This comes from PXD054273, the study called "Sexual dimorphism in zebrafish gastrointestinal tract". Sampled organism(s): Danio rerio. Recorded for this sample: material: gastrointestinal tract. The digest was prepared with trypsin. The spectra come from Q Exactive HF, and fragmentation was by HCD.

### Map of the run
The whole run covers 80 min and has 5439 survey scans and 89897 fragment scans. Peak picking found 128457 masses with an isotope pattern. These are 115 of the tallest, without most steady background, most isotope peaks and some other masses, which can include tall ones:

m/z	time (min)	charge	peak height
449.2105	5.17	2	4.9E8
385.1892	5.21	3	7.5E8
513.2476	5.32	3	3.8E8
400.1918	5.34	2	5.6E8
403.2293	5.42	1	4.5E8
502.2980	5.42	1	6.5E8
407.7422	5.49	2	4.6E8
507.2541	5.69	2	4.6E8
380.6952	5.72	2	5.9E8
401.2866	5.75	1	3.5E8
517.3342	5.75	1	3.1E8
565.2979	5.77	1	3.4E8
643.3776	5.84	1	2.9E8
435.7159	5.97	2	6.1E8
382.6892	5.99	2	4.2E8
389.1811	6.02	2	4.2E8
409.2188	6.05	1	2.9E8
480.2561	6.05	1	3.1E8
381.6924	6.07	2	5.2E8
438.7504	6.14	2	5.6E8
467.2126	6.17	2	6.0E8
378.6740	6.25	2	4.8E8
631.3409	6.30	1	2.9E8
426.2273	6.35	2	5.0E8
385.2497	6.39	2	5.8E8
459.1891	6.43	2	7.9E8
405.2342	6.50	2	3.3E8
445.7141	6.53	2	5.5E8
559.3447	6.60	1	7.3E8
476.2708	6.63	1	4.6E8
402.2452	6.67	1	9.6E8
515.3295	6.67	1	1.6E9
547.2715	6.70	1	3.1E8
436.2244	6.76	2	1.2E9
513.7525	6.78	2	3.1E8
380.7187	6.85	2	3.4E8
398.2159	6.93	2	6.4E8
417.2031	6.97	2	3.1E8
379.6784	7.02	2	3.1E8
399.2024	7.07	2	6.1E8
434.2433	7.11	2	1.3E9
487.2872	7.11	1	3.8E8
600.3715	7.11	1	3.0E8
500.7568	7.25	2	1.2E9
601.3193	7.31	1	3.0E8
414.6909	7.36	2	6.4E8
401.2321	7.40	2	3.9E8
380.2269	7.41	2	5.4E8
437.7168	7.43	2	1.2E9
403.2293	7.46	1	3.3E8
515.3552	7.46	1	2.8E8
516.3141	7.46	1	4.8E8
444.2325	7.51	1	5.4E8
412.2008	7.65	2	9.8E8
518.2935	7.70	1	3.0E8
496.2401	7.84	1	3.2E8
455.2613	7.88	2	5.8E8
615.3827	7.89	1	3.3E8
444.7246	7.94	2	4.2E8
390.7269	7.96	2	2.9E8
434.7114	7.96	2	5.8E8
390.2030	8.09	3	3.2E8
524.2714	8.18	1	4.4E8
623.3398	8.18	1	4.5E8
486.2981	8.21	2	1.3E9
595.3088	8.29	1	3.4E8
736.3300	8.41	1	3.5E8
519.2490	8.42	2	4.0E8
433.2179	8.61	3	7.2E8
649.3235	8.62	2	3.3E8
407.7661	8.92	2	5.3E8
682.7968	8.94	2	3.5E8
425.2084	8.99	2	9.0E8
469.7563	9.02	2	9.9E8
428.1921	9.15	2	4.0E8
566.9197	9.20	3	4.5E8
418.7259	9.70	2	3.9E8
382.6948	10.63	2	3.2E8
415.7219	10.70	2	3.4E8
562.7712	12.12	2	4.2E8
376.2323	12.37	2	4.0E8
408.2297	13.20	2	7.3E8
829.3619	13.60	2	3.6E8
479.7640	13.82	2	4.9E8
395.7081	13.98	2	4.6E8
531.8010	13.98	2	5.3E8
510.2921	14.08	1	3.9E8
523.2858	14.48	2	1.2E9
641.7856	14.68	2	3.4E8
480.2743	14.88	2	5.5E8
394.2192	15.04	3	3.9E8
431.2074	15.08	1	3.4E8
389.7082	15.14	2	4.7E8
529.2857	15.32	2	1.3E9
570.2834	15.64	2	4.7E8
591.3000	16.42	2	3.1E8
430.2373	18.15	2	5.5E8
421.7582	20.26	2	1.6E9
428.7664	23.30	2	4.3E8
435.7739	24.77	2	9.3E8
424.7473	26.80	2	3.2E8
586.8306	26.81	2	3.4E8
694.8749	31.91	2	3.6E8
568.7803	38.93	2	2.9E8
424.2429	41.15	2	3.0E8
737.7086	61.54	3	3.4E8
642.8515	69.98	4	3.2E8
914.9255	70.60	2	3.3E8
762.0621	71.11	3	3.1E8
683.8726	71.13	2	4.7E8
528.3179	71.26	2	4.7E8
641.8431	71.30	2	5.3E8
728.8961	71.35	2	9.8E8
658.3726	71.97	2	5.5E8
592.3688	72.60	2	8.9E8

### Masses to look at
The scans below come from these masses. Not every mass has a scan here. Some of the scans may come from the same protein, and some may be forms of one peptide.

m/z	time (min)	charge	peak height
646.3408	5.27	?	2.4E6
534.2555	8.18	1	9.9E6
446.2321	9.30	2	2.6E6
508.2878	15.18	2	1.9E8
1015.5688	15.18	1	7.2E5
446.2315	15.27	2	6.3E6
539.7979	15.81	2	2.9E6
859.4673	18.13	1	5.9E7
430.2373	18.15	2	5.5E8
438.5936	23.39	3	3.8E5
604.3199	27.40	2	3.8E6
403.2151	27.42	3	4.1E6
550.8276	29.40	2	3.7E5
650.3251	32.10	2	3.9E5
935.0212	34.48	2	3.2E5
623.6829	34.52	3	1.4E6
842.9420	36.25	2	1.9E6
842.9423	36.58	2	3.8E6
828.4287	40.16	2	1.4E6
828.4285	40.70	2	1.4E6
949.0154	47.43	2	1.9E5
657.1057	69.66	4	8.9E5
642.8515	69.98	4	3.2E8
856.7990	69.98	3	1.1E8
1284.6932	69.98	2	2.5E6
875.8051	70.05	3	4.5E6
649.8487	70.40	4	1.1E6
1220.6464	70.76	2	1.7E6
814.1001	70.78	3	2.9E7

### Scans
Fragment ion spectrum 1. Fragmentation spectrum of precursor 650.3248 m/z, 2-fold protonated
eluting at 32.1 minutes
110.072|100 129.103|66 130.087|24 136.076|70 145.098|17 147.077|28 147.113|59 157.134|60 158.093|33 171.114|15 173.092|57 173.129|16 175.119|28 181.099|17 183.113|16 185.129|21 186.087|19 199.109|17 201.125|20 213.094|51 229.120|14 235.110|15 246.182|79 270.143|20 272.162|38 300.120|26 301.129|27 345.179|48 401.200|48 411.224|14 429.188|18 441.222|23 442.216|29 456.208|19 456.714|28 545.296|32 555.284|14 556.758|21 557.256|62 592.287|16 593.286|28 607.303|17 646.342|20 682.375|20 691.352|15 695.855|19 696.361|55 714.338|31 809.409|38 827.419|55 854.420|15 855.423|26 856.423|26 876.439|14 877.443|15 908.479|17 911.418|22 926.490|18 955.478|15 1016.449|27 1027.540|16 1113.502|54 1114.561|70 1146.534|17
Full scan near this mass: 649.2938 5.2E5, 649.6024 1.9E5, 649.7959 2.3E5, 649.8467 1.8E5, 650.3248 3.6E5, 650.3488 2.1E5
Marked peaks:
147.077,y2
345.179,y4
173.092,b2
272.162,b3
401.200,b4
682.375,b7
955.478,b10
145.098,a2
Hits: {"TAVEPALEGSPTAG": "80%"}
From: Apolipoprotein A-II (apoa2, B3DFP9), if the peptide is right

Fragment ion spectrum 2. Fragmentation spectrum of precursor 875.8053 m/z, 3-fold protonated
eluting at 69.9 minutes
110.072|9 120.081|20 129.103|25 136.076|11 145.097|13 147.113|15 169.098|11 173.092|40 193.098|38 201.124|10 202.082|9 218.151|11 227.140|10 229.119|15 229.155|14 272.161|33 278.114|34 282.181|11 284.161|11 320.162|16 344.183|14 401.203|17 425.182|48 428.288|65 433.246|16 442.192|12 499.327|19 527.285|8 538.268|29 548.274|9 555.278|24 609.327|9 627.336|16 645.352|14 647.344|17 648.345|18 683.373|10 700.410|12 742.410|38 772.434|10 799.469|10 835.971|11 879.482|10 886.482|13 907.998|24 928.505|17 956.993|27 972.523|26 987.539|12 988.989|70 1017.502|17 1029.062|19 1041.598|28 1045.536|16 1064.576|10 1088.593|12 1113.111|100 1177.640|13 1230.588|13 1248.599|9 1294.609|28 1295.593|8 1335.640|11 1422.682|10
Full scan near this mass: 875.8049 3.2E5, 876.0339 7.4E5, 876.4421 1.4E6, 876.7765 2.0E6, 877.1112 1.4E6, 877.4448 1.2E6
Marked peaks:
147.113,y1
835.971,y15++
879.482,y16++
907.998,y17++
972.523,y18++
1029.062,y19++
1064.576,y20++
1113.111,y21++
1177.640,y22++
173.092,b2
272.161,b3
401.203,b4
129.103,y1-H2O
499.327,y4-H2O
145.097,a2
282.181,PAL internal
527.285,PTAGSL internal
555.278,PALEGS internal
Hits: {"TAVEPALEGSPTAGSLKD(+57.02)VVEELKK": "10%", "TAVEPALEGSPTAGSLK(+57.02)DVVEELKK": "10%", "TAVEPALEGSPTAGSLKDVVE(+57.02)ELKK": "10%", "TAVEPALEGSPTAGSLKDVVEELK(+57.02)K": "5%"}
From: Apolipoprotein A-II (apoa2, B3DFP9), if the peptide is right

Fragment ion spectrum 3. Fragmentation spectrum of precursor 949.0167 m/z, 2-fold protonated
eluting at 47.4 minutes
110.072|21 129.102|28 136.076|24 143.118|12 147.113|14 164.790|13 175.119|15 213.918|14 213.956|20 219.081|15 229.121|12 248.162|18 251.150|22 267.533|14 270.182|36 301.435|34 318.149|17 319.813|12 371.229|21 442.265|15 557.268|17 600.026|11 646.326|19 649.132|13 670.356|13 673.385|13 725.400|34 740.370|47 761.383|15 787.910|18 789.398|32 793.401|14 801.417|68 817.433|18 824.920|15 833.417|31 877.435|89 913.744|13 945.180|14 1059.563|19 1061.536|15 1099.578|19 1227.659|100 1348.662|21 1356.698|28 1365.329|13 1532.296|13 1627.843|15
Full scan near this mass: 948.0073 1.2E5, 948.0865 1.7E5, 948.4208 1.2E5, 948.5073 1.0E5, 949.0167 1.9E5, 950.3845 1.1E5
Marked peaks:
147.113,y1
673.385,y7
817.433,y9
1059.563,y11
1227.659,y13
1356.698,y14
1627.843,y17
270.182,b2
371.229,b3
442.265,b4
129.102,y1-H2O
Hits: {"IK(+27.99)TAVEPALEGSPTAGSLK": "60%", "(+27.99)-IKTAVEPALEGSPTAGSLK": "25%"}
From: Apolipoprotein A-II (apoa2, B3DFP9)

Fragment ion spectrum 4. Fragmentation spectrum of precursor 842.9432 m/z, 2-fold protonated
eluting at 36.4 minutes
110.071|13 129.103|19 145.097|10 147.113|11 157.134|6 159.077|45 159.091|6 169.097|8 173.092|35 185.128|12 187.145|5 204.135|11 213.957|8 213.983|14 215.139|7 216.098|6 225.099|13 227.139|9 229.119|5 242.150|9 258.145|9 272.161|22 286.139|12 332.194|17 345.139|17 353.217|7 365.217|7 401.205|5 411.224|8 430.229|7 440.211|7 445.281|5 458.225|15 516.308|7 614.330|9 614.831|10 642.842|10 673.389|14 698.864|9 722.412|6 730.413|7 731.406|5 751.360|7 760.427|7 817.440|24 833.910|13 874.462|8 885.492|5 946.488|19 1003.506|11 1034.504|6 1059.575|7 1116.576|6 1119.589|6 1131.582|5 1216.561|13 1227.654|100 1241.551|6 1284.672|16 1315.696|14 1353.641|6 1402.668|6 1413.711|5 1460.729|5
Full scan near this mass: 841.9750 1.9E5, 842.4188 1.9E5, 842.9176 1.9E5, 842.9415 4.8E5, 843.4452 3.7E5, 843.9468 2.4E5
Marked peaks:
147.113,y1
673.389,y7
760.427,y8
817.440,y9
946.488,y10
1059.575,y11
1227.654,y13
614.330,y13++
1413.711,y14
173.092,b2
272.161,b3
458.225,b4
129.103,y1-H2O
698.864,y14-NH3++
440.211,b4-H2O
145.097,a2
430.229,a4
216.098,AGS internal
258.145,GSL internal
286.139,SPT internal
411.224,PALE internal
614.831,y13++ iso1
Hits: {"TAVE(+57.02)PALEGSPTAGSLK": "75%"}
From: Apolipoprotein A-II (apoa2, B3DFP9), if the peptide is right

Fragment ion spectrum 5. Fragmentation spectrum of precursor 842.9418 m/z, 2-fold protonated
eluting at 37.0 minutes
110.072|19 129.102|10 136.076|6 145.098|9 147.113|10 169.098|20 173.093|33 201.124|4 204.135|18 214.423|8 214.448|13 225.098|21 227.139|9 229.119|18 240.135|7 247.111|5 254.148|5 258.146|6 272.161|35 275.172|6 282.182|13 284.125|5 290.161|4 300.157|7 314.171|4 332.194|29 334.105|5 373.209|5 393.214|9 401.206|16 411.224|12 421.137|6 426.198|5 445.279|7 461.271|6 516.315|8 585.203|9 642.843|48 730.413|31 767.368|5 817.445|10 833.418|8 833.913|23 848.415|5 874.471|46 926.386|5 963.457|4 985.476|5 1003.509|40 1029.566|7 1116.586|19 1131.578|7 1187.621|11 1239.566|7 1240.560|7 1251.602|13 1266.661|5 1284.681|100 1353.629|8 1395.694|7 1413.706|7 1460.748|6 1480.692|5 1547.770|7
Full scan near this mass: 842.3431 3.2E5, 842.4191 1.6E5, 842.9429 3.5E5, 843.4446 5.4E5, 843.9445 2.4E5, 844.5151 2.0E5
Marked peaks: no assignments
Hits: unknown

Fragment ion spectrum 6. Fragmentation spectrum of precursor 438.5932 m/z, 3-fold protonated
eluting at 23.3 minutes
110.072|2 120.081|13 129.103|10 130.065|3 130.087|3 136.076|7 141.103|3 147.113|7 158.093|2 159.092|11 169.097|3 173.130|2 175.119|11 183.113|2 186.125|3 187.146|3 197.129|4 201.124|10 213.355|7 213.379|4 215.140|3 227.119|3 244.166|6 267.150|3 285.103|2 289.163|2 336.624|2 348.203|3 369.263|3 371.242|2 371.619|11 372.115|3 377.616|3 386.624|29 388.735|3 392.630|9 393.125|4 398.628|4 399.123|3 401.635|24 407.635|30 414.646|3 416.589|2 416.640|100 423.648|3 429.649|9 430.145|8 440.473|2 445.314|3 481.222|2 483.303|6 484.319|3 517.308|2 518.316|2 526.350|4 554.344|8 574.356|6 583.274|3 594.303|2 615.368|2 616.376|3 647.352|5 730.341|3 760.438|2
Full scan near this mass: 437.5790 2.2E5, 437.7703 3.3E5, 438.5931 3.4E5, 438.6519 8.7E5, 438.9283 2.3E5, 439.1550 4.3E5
Marked peaks:
147.113,y1
445.314,y3
574.356,y4
760.438,y5
369.263,b3
483.303,b4
554.344,b5
129.103,y1-H2O
130.087,y1-NH3
526.350,a5
159.092,W immonium
Hits: {"RLVNAWEK(+57.02)IK": "35%"}
From: Apolipoprotein A-II (apoa2, B3DFP9), if the peptide is right

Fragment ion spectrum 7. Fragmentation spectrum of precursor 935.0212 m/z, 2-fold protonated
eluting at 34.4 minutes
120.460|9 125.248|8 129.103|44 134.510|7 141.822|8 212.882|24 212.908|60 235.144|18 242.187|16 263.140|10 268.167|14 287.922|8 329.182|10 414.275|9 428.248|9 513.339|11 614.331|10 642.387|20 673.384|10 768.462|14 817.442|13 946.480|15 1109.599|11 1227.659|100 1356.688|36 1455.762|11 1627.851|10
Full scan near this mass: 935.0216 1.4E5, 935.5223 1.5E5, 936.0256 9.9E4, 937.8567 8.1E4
Marked peaks:
673.384,y7
817.442,y9
946.480,y10
1227.659,y13
614.331,y13++
1356.688,y14
1455.762,y15
1627.851,y17
242.187,b2
414.275,b4
513.339,b5
642.387,b6
1109.599,b11
129.103,y1-H2O
329.182,AGSL internal
Hits: {"IKTAVEPALEGSPTAGSLK": "90%"}
From: Apolipoprotein A-II (apoa2, B3DFP9)

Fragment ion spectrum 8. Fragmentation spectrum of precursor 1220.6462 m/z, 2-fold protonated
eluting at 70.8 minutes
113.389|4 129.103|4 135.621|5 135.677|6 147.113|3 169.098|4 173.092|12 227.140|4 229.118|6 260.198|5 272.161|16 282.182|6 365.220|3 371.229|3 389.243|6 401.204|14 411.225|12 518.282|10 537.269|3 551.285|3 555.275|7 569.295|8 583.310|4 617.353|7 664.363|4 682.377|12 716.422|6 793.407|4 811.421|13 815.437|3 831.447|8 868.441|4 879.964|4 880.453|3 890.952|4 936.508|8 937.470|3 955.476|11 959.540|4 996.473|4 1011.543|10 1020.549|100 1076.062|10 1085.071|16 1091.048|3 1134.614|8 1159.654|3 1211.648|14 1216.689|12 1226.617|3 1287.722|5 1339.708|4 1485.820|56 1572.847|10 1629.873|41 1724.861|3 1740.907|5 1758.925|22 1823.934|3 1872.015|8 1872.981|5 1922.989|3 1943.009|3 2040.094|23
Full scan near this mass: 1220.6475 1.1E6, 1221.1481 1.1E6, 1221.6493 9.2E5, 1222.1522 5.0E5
Marked peaks:
147.113,y1
260.198,y2
389.243,y3
518.282,y4
617.353,y5
716.422,y6
831.447,y7
959.540,y8
1159.654,y10
1216.689,y11
1287.722,y12
1485.820,y14
1572.847,y15
1629.873,y16
815.437,y16++
1758.925,y17
879.964,y17++
1872.015,y18
936.508,y18++
1943.009,y19
2040.094,y20
1020.549,y20++
1085.071,y21++
1134.614,y22++
173.092,b2
272.161,b3
401.204,b4
569.295,b6
682.377,b7
811.421,b8
868.441,b9
955.476,b10
1724.861,b18
1823.934,b19
1922.989,b20
1091.048,b22++
129.103,y1-H2O
371.229,y3-H2O
1740.907,y17-H2O
1011.543,y20-H2O++
1076.062,y21-H2O++
551.285,b6-H2O
664.363,b7-H2O
793.407,b8-H2O
937.470,b10-H2O
1211.648,p-H2O++
169.098,PA internal
229.118,VE internal
282.182,PAL internal
411.225,EPAL internal
555.275,PALEGS internal
Hits: {"TAVEPALEGSPTAGSLKDVVEELK": "99%"}
From: Apolipoprotein A-II (apoa2, B3DFP9)

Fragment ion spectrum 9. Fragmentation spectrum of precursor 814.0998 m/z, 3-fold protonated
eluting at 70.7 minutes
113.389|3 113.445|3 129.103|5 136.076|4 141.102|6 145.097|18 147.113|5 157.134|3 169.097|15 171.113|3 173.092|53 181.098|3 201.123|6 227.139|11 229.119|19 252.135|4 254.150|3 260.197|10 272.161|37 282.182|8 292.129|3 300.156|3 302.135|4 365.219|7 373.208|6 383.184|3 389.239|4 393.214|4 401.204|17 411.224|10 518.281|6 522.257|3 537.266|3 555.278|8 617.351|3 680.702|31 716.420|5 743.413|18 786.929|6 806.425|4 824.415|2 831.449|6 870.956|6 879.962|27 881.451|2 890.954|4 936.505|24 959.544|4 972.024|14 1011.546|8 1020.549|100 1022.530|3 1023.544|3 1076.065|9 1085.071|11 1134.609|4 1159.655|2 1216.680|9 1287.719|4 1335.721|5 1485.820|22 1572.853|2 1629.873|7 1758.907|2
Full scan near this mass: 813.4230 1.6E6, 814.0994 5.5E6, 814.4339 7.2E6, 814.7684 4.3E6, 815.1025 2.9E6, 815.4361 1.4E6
Same neutral mass as scan 8, in a different charge state and at about the same time. Recurring here: that scan's y15, y16, y17, y17++, y18++, y20++, y21++ and y22++.
Marked peaks:
147.113,y1
260.197,y2
389.239,y3
518.281,y4
617.351,y5
716.420,y6
831.449,y7
959.544,y8
1159.655,y10
1216.680,y11
1287.719,y12
1485.820,y14
743.413,y14++
1572.853,y15
786.929,y15++
1629.873,y16
1758.907,y17
879.962,y17++
936.505,y18++
972.024,y19++
1020.549,y20++
1085.071,y21++
1134.609,y22++
173.092,b2
272.161,b3
401.204,b4
129.103,y1-H2O
870.956,y17-H2O++
1011.546,y20-H2O++
1076.065,y21-H2O++
254.150,b3-H2O
145.097,a2
373.208,a4
141.102,PA-CO internal
169.097,PA internal
171.113,AV internal
201.123,SL internal
229.119,VE internal
282.182,PAL internal
300.156,AVE internal
411.224,EPAL internal
555.278,PALEGS internal
Hits: {"TAVEPALEGSPTAGSLKDVVEELK": "99%"}
From: Apolipoprotein A-II (apoa2, B3DFP9)

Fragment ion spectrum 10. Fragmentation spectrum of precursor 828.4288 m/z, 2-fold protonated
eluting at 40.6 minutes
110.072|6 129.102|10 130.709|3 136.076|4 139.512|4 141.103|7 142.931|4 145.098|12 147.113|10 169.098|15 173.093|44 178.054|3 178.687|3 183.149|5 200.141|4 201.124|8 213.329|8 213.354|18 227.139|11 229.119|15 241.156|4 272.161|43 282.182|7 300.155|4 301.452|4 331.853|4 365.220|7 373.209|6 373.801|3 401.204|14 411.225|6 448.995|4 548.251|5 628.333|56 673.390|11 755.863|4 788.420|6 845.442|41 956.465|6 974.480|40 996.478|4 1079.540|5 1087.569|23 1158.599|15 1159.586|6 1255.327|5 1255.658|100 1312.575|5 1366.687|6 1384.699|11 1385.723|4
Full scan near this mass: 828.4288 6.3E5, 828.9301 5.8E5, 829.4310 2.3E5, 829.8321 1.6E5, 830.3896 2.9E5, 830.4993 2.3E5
Compared with scan 9, this peptide measures about 784.43 Da lighter. The peaks in common include that scan's b2, b3, b4 and y1. Shifted by that mass, divided by the ion's charge: scan 9's y15 to 788.420 (y8 here), y16 to 845.442 (y9 here), y17 to 974.480 (y10 here), y20++ to 628.333 (y13++ here).
Marked peaks:
147.113,y1
673.390,y7
788.420,y8
845.442,y9
974.480,y10
1087.569,y11
1158.599,y12
1255.658,y13
628.333,y13++
1384.699,y14
173.093,b2
272.161,b3
401.204,b4
129.102,y1-H2O
956.465,y10-H2O
1366.687,y14-H2O
145.098,a2
373.209,a4
141.103,PA-CO internal
169.098,PA internal
201.124,SL internal
229.119,VE internal
282.182,PAL internal
300.155,AVE internal
411.225,EPAL internal
Hits: {"TAVEPALEGS(+27.99)PTAGSLK": "85%"}
From: Apolipoprotein A-II (apoa2, B3DFP9)

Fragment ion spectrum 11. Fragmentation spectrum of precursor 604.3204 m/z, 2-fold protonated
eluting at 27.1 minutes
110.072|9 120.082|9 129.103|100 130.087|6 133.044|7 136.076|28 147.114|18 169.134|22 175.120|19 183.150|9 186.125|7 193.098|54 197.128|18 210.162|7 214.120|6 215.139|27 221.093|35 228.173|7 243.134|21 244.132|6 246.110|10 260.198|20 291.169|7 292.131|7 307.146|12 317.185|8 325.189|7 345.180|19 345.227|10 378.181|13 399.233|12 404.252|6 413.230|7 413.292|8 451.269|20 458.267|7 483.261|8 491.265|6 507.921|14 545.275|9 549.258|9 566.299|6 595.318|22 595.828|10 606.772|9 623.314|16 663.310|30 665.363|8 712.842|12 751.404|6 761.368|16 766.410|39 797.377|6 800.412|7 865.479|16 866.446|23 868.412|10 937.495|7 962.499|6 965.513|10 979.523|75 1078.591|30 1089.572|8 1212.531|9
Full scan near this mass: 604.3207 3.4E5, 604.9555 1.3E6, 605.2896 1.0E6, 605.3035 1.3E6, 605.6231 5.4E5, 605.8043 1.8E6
Marked peaks:
175.120,y1
345.227,y3
623.314,y5
751.404,y6
866.446,y7
965.513,y8
483.261,y8++
1078.591,y9
243.134,b2
215.139,a2
595.318,p-H2O++
136.076,Y immonium
Hits: {"ELVDKYDGLR": "99%"}
From: Apolipoprotein A-II (apoa2, B3DFP9)

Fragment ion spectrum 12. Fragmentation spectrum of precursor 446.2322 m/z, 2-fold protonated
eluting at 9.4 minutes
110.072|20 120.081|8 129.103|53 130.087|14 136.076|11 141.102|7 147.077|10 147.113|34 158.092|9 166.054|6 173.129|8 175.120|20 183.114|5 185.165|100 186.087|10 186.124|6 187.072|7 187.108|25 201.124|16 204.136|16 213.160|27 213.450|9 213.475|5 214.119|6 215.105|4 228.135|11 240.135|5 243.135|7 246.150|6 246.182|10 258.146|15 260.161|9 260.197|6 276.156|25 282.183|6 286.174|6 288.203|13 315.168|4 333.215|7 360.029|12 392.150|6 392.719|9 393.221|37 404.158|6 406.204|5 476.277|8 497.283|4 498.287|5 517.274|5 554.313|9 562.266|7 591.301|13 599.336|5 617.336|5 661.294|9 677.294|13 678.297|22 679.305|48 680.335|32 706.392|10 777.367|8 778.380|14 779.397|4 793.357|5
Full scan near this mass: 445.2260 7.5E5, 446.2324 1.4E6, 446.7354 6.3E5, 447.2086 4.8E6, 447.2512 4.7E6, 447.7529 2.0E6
Marked peaks:
147.113,y1
276.156,y2
679.305,y5
778.380,y6
213.160,b2
129.103,y1-H2O
130.087,y1-NH3
258.146,y2-H2O
661.294,y5-H2O
185.165,a2
404.158,NAW(+31.99) internal
Hits: {"LVNAW(+31.99)EK": "85%"}
From: Apolipoprotein A-II (apoa2, B3DFP9)

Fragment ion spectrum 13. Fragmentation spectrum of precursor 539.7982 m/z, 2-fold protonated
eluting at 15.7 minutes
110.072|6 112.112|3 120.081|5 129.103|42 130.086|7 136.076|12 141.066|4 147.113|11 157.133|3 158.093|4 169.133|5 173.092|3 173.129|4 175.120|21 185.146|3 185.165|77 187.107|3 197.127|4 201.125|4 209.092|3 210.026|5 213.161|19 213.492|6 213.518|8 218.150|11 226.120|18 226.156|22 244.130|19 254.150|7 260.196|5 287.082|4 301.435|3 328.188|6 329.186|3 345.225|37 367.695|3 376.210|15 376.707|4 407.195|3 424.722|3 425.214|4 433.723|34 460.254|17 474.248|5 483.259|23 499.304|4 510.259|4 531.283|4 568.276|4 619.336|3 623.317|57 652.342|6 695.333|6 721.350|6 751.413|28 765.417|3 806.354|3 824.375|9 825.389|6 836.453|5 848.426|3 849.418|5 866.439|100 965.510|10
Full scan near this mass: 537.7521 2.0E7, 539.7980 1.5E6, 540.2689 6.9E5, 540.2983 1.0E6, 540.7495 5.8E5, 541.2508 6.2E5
Compared with scan 11, this peptide measures about 129.04 Da lighter. Recurring here: scan 11's y1, y3, y5, y6, y7, y8 and y8++.
Marked peaks:
175.120,y1
345.225,y3
460.254,y4
623.317,y5
751.413,y6
376.210,y6++
866.439,y7
433.723,y7++
965.510,y8
483.259,y8++
213.161,b2
328.188,b3
367.695,b6++
158.093,y1-NH3
848.426,y7-H2O
849.418,y7-NH3
424.722,y7-H2O++
425.214,y7-NH3++
474.248,y8-H2O++
185.165,a2
531.283,p-NH3++
244.130,DK internal
407.195,DKY internal
136.076,Y immonium
Hits: {"LVDKYDGLR": "99%"}
From: Apolipoprotein A-II (apoa2, B3DFP9)

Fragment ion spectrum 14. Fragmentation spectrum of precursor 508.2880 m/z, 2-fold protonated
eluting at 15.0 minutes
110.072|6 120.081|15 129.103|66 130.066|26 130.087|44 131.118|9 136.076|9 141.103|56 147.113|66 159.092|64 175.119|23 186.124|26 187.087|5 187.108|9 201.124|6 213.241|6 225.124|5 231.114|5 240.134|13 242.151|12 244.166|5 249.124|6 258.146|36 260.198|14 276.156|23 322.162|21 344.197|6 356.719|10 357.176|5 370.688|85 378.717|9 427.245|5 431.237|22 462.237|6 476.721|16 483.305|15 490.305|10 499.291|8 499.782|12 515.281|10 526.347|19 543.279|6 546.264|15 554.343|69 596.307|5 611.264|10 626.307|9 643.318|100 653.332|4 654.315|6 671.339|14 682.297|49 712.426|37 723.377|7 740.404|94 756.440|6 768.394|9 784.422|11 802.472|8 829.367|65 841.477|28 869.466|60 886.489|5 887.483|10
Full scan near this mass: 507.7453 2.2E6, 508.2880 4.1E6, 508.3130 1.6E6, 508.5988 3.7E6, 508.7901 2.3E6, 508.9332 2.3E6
Marked peaks:
147.113,y1
276.156,y2
462.237,y3
483.305,b4
554.343,b5
869.466,b7
129.103,y1-H2O
130.087,y1-NH3
258.146,y2-H2O
526.347,a5
159.092,W immonium
Hits: {"RLVNAWEK": "95%"}
From: Apolipoprotein A-II (apoa2, B3DFP9)

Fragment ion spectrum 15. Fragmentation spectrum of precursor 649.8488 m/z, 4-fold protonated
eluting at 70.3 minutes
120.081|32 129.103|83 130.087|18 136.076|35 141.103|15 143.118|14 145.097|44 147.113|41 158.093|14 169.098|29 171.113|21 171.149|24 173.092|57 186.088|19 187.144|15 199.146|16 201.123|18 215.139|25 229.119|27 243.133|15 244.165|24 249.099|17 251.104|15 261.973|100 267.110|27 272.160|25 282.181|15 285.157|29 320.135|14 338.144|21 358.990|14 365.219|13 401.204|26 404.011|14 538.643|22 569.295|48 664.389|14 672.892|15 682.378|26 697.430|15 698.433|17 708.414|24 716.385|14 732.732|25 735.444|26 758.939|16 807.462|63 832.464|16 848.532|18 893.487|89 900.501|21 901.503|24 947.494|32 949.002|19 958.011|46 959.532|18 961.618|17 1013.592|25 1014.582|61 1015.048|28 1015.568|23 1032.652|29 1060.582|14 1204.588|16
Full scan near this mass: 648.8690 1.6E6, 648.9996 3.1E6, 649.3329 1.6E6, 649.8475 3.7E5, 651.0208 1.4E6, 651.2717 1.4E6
Against scan 10, this peptide measures about 940.52 Da heavier. Recurring here: that scan's b2, b3, b4 and y1.
Marked peaks:
147.113,y1
672.892,y12++
708.414,y13++
758.939,y14++
807.462,y15++
538.643,y15+++
893.487,y17++
958.011,y18++
732.732,y21+++
173.092,b2
272.160,b3
401.204,b4
569.295,b6
682.378,b7
129.103,y1-H2O
130.087,y1-NH3
949.002,y18-H2O++
145.097,a2
244.165,a3
282.181,PAL internal
Hits: {"TAVEPALEGS(+27.99)PTAGSLKDVVEELKK": "85%"}
From: Apolipoprotein A-II (apoa2, B3DFP9)

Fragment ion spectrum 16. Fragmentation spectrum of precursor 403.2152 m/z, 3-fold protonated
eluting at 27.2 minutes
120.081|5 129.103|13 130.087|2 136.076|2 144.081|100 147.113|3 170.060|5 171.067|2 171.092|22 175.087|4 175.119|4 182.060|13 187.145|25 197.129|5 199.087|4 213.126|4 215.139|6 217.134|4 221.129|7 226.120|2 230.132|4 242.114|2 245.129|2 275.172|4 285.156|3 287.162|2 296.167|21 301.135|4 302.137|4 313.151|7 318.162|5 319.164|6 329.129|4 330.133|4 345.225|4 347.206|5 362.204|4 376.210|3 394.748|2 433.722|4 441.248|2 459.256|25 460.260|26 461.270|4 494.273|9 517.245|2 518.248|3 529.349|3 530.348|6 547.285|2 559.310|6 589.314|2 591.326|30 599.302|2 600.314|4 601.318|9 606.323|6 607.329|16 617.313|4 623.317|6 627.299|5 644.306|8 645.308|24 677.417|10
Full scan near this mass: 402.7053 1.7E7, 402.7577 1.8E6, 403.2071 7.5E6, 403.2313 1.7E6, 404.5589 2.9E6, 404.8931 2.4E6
The same neutral mass as scan 11, in a different charge state and at about the same time. Shared peaks include scan 11's y1, y3 and y5.
Marked peaks:
175.119,y1
345.225,y3
623.317,y5
376.210,y6++
433.722,y7++
215.139,a2
136.076,Y immonium
Hits: {"ELVDKYDGLR": "90%"}
From: Apolipoprotein A-II (apoa2, B3DFP9)

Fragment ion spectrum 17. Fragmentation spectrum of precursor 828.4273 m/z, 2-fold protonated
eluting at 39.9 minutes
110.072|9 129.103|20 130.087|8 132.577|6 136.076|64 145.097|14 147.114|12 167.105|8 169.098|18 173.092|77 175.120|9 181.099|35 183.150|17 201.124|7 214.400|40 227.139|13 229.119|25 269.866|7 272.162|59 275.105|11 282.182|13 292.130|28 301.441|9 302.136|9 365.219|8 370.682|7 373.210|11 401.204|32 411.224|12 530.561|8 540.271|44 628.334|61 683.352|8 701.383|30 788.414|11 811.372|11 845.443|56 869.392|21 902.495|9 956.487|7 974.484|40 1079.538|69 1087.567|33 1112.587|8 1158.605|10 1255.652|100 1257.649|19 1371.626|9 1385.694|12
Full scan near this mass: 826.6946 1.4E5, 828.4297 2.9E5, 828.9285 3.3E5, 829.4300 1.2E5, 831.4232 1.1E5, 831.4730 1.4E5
Same precursor as scan 10. A modification may sit on another residue here, which would move the fragments between the two sites. Shared peaks include that scan's y1, y8, y9, y10, y11, y12, y13 and y13++.
Marked peaks:
147.114,y1
701.383,y7
788.414,y8
845.443,y9
974.484,y10
1087.567,y11
1158.605,y12
1255.652,y13
628.334,y13++
173.092,b2
272.162,b3
401.204,b4
129.103,y1-H2O
130.087,y1-NH3
145.097,a2
373.210,a4
169.098,PA internal
201.124,VE-CO internal
229.119,VE internal
282.182,PAL internal
411.224,EPAL internal
Hits: {"TAVEPALEGSPTAGS(+27.99)LK": "65%", "TAVEPALEGSPT(+27.99)AGSLK": "20%"}
From: Apolipoprotein A-II (apoa2, B3DFP9)

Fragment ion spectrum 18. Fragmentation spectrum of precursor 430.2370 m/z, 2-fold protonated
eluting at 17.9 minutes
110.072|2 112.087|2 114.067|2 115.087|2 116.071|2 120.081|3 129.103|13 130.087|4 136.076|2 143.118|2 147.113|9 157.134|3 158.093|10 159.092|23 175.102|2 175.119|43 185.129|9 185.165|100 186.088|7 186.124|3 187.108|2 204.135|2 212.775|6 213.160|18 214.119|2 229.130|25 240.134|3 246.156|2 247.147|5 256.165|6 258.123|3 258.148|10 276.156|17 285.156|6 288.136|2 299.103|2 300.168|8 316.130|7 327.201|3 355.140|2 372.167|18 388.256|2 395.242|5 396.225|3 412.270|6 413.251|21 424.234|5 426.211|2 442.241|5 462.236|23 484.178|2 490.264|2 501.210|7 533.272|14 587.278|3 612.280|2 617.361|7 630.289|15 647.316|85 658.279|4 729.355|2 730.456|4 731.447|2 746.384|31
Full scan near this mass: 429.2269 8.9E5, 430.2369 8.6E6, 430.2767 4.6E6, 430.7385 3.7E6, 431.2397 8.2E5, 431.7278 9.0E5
Against scan 12, this peptide measures about 31.99 Da lighter. Shared peaks include that scan's b2, y1 and y2. Shifted by that mass: that scan's y5 to 647.316, y6 to 746.384.
Marked peaks:
147.113,y1
276.156,y2
462.236,y3
533.272,y4
647.316,y5
746.384,y6
213.160,b2
327.201,b3
129.103,y1-H2O
130.087,y1-NH3
258.148,y2-H2O
630.289,y5-NH3
729.355,y6-NH3
185.165,a2
158.093,NA-CO internal
186.088,NA internal
186.124,VN-CO internal
214.119,VN internal
258.123,AW internal
285.156,VNA internal
288.136,WE-CO internal
316.130,WE internal
372.167,NAW internal
501.210,NAWE internal
159.092,W immonium
Hits: {"LVNAWEK": "99%"}
From: Apolipoprotein A-II (apoa2, B3DFP9)

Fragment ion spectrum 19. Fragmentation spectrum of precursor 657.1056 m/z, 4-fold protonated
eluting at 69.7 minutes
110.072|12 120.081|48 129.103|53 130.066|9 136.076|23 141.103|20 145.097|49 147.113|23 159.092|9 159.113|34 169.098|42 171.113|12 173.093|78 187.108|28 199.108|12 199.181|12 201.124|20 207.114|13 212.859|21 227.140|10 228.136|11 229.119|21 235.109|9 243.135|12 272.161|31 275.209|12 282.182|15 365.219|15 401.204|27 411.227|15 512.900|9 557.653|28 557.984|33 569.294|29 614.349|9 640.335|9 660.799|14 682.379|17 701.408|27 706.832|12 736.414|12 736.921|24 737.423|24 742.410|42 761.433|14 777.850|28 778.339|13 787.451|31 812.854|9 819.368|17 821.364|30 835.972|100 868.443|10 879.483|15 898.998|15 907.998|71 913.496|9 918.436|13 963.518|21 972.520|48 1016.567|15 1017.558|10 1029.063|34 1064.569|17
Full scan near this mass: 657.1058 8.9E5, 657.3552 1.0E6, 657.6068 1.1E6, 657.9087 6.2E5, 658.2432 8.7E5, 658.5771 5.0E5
Marked peaks:
147.113,y1
275.209,y2
1016.567,y8
701.408,y12++
736.921,y13++
787.451,y14++
835.972,y15++
557.653,y15+++
879.483,y16++
907.998,y17++
972.520,y18++
1029.063,y19++
742.410,y21+++
173.093,b2
272.161,b3
401.204,b4
569.294,b6
682.379,b7
868.443,b9
129.103,y1-H2O
898.998,y17-H2O++
963.518,y18-H2O++
145.097,a2
141.103,PA-CO internal
169.098,PA internal
171.113,AV internal
199.108,PT internal
201.124,SL internal
229.119,VE internal
243.135,LE internal
282.182,PAL internal
411.227,EPAL internal
557.984,y15+++ iso1
737.423,y13++ iso1
Hits: {"TAVEPALEGSPTAGSLKD(+57.02)VVEELKK": "25%", "TAVEPALEGSPTAGSLKDVVEE(+57.02)LKK": "20%", "TAVEPALEGSPTAGSLKDVVE(+57.02)ELKK": "20%"}
From: Apolipoprotein A-II (apoa2, B3DFP9), if the peptide is right

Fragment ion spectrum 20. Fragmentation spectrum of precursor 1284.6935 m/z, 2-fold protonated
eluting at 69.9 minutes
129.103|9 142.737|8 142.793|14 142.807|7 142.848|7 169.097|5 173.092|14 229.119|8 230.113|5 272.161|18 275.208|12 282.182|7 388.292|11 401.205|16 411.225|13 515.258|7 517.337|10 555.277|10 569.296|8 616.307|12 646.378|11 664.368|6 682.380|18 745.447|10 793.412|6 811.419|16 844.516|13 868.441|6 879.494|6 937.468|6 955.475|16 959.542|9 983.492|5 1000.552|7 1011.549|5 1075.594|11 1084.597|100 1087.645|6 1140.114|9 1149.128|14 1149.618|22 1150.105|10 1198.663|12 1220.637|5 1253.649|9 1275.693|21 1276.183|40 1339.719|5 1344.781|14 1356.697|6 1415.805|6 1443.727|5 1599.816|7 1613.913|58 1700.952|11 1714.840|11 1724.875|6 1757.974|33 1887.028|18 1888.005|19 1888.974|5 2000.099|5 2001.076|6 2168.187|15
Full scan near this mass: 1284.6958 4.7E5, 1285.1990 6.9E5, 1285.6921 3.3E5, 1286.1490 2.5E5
Relative to scan 15, this peptide measures about 27.99 Da lighter. The peaks in common include that scan's b2, b3, b4, b6 and b7. Shifted by that mass, divided by the ion's charge: that scan's y17++ to 879.494.
Marked peaks:
275.208,y2
388.292,y3
517.337,y4
646.378,y5
745.447,y6
844.516,y7
959.542,y8
1087.645,y9
1344.781,y12
1415.805,y13
1613.913,y15
1700.952,y16
1757.974,y17
879.494,y17++
1887.028,y18
2000.099,y19
1000.552,y19++
2168.187,y21
1084.597,y21++
1149.128,y22++
1198.663,y23++
173.092,b2
272.161,b3
401.205,b4
569.296,b6
682.380,b7
811.419,b8
868.441,b9
955.475,b10
1724.875,b18
129.103,y1-H2O
1075.594,y21-H2O++
1140.114,y22-H2O++
664.368,b7-H2O
793.412,b8-H2O
937.468,b10-H2O
1275.693,p-H2O++
1276.183,p-NH3++
169.097,PA internal
229.119,VE internal
230.113,TAG internal
282.182,PAL internal
411.225,EPAL internal
555.277,PALEGS internal
Hits: {"TAVEPALEGSPTAGSLKDVVEELKK": "99%"}
From: Apolipoprotein A-II (apoa2, B3DFP9)

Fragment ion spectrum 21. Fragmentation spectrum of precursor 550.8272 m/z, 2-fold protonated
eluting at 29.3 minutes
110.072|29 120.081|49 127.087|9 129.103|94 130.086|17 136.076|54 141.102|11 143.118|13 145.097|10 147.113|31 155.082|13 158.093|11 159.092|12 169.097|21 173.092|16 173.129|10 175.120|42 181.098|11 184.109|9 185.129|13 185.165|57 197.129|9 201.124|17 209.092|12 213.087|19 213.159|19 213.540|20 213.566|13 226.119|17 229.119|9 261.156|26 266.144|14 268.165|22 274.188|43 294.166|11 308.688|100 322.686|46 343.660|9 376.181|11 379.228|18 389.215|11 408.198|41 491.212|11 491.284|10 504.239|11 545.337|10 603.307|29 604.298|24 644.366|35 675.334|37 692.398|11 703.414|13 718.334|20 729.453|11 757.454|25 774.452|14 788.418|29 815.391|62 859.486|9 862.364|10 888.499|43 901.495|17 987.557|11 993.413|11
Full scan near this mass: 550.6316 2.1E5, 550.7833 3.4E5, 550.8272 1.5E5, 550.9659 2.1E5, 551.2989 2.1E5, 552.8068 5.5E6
Relative to scan 18, the neutral mass is about 241.18 Da heavier. The peaks in common include scan 18's b2 and y1. Moved by the same mass: scan 18's y3 to 703.414 (y5 here), y4 to 774.452 (y6 here), y5 to 888.499 (y7 here), y6 to 987.557 (y8 here).
Marked peaks:
147.113,y1
703.414,y5
774.452,y6
888.499,y7
987.557,y8
213.159,b2
129.103,y1-H2O
130.086,y1-NH3
185.165,a2
159.092,W immonium
Hits: {"LVNAWEKIK": "90%"}
From: Apolipoprotein A-II (apoa2, B3DFP9)

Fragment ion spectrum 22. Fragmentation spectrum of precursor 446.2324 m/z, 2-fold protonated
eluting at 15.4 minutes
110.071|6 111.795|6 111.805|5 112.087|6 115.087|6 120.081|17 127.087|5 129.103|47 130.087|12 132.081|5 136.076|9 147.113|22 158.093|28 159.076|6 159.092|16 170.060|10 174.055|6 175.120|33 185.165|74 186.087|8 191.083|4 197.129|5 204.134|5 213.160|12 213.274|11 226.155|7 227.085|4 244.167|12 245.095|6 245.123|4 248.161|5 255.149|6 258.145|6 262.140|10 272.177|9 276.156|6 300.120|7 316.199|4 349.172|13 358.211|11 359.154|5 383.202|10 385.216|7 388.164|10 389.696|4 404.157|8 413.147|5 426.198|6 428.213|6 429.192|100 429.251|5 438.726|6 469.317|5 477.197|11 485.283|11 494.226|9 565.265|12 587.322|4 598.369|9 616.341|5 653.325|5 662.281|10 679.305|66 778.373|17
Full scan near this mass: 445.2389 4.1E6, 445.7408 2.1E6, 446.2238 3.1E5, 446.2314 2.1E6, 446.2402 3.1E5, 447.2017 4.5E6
The same precursor as scan 12, but 6 min later. Recurring here: scan 12's b2, y1, y2, y5 and y6.
Marked peaks:
147.113,y1
276.156,y2
494.226,y3
565.265,y4
679.305,y5
778.373,y6
389.696,y6++
213.160,b2
129.103,y1-H2O
130.087,y1-NH3
258.145,y2-H2O
477.197,y3-NH3
662.281,y5-NH3
185.165,a2
404.157,NAW(+31.99) internal
159.092,W immonium
Hits: {"LVNAW(+31.99)EK": "90%"}
From: Apolipoprotein A-II (apoa2, B3DFP9)

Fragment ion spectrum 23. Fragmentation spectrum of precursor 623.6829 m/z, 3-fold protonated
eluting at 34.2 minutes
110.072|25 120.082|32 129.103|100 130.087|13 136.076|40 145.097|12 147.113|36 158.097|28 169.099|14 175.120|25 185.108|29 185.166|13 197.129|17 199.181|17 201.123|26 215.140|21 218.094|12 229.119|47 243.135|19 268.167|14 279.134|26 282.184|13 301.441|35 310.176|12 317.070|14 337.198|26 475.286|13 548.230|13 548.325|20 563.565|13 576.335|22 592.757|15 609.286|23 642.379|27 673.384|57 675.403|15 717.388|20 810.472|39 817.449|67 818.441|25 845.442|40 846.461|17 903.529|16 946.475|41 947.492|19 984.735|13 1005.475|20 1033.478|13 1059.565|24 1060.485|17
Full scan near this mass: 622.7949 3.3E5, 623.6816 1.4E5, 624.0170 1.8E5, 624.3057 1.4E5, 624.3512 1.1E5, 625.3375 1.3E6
Same neutral mass as scan 7, at another charge and at about the same time. Shared peaks include that scan's b6, y7, y9 and y10.
Marked peaks:
147.113,y1
475.286,y5
576.335,y6
673.384,y7
337.198,y7++
817.449,y9
946.475,y10
1059.565,y11
642.379,b6
810.472,b8
129.103,y1-H2O
130.087,y1-NH3
282.184,PAL internal
Hits: {"IKTAVEPALEGSPTAGSLK": "90%"}
From: Apolipoprotein A-II (apoa2, B3DFP9)

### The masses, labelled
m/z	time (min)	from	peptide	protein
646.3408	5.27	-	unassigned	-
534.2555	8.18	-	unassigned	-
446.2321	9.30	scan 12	LVNAW(+31.99)EK	apoa2
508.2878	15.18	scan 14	RLVNAWEK	apoa2
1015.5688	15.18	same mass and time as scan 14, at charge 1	RLVNAWEK	apoa2
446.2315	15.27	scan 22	LVNAW(+31.99)EK	apoa2
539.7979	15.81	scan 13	LVDKYDGLR	apoa2
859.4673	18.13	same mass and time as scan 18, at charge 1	LVNAWEK	apoa2
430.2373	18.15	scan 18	LVNAWEK	apoa2
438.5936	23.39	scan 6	RLVNAWEK(+57.02)IK (only a guess)	apoa2, if the peptide is right
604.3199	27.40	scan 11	ELVDKYDGLR	apoa2
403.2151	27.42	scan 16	ELVDKYDGLR	apoa2
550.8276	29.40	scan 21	LVNAWEKIK	apoa2
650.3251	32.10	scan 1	TAVEPALEGSPTAG (uncertain)	apoa2, if the peptide is right
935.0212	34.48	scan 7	IKTAVEPALEGSPTAGSLK	apoa2
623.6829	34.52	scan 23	IKTAVEPALEGSPTAGSLK	apoa2
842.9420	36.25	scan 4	TAVE(+57.02)PALEGSPTAGSLK (uncertain)	apoa2, if the peptide is right
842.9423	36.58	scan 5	unassigned	-
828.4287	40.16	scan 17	TAVEPALEGSPTAGS(+27.99)LK (site uncertain)	apoa2
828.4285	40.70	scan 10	TAVEPALEGS(+27.99)PTAGSLK	apoa2
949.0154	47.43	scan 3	IK(+27.99)TAVEPALEGSPTAGSLK (site uncertain)	apoa2
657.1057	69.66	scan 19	TAVEPALEGSPTAGSLKD(+57.02)VVEELKK (only a guess)	apoa2, if the peptide is right
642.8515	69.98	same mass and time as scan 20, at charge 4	TAVEPALEGSPTAGSLKDVVEELKK	apoa2
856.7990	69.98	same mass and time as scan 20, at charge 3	TAVEPALEGSPTAGSLKDVVEELKK	apoa2
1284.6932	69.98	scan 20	TAVEPALEGSPTAGSLKDVVEELKK	apoa2
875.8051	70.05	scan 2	TAVEPALEGSPTAGSLKD(+57.02)VVEELKK (only a guess)	apoa2, if the peptide is right
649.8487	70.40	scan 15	TAVEPALEGS(+27.99)PTAGSLKDVVEELKK	apoa2
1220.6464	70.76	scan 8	TAVEPALEGSPTAGSLKDVVEELK	apoa2
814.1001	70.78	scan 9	TAVEPALEGSPTAGSLKDVVEELK	apoa2

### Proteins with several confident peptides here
- Scans 3, 7, 8, 9, 10, 11, 12, 13, 14, 15, 16, 17, 18, 20, 21, 22 and 23: 9 peptides of Apolipoprotein A-II (apoa2, B3DFP9). These scans cover residues 28-37 and 43-77 of its 141 residues. Scans 1, 2, 4, 6 and 19 may belong here too.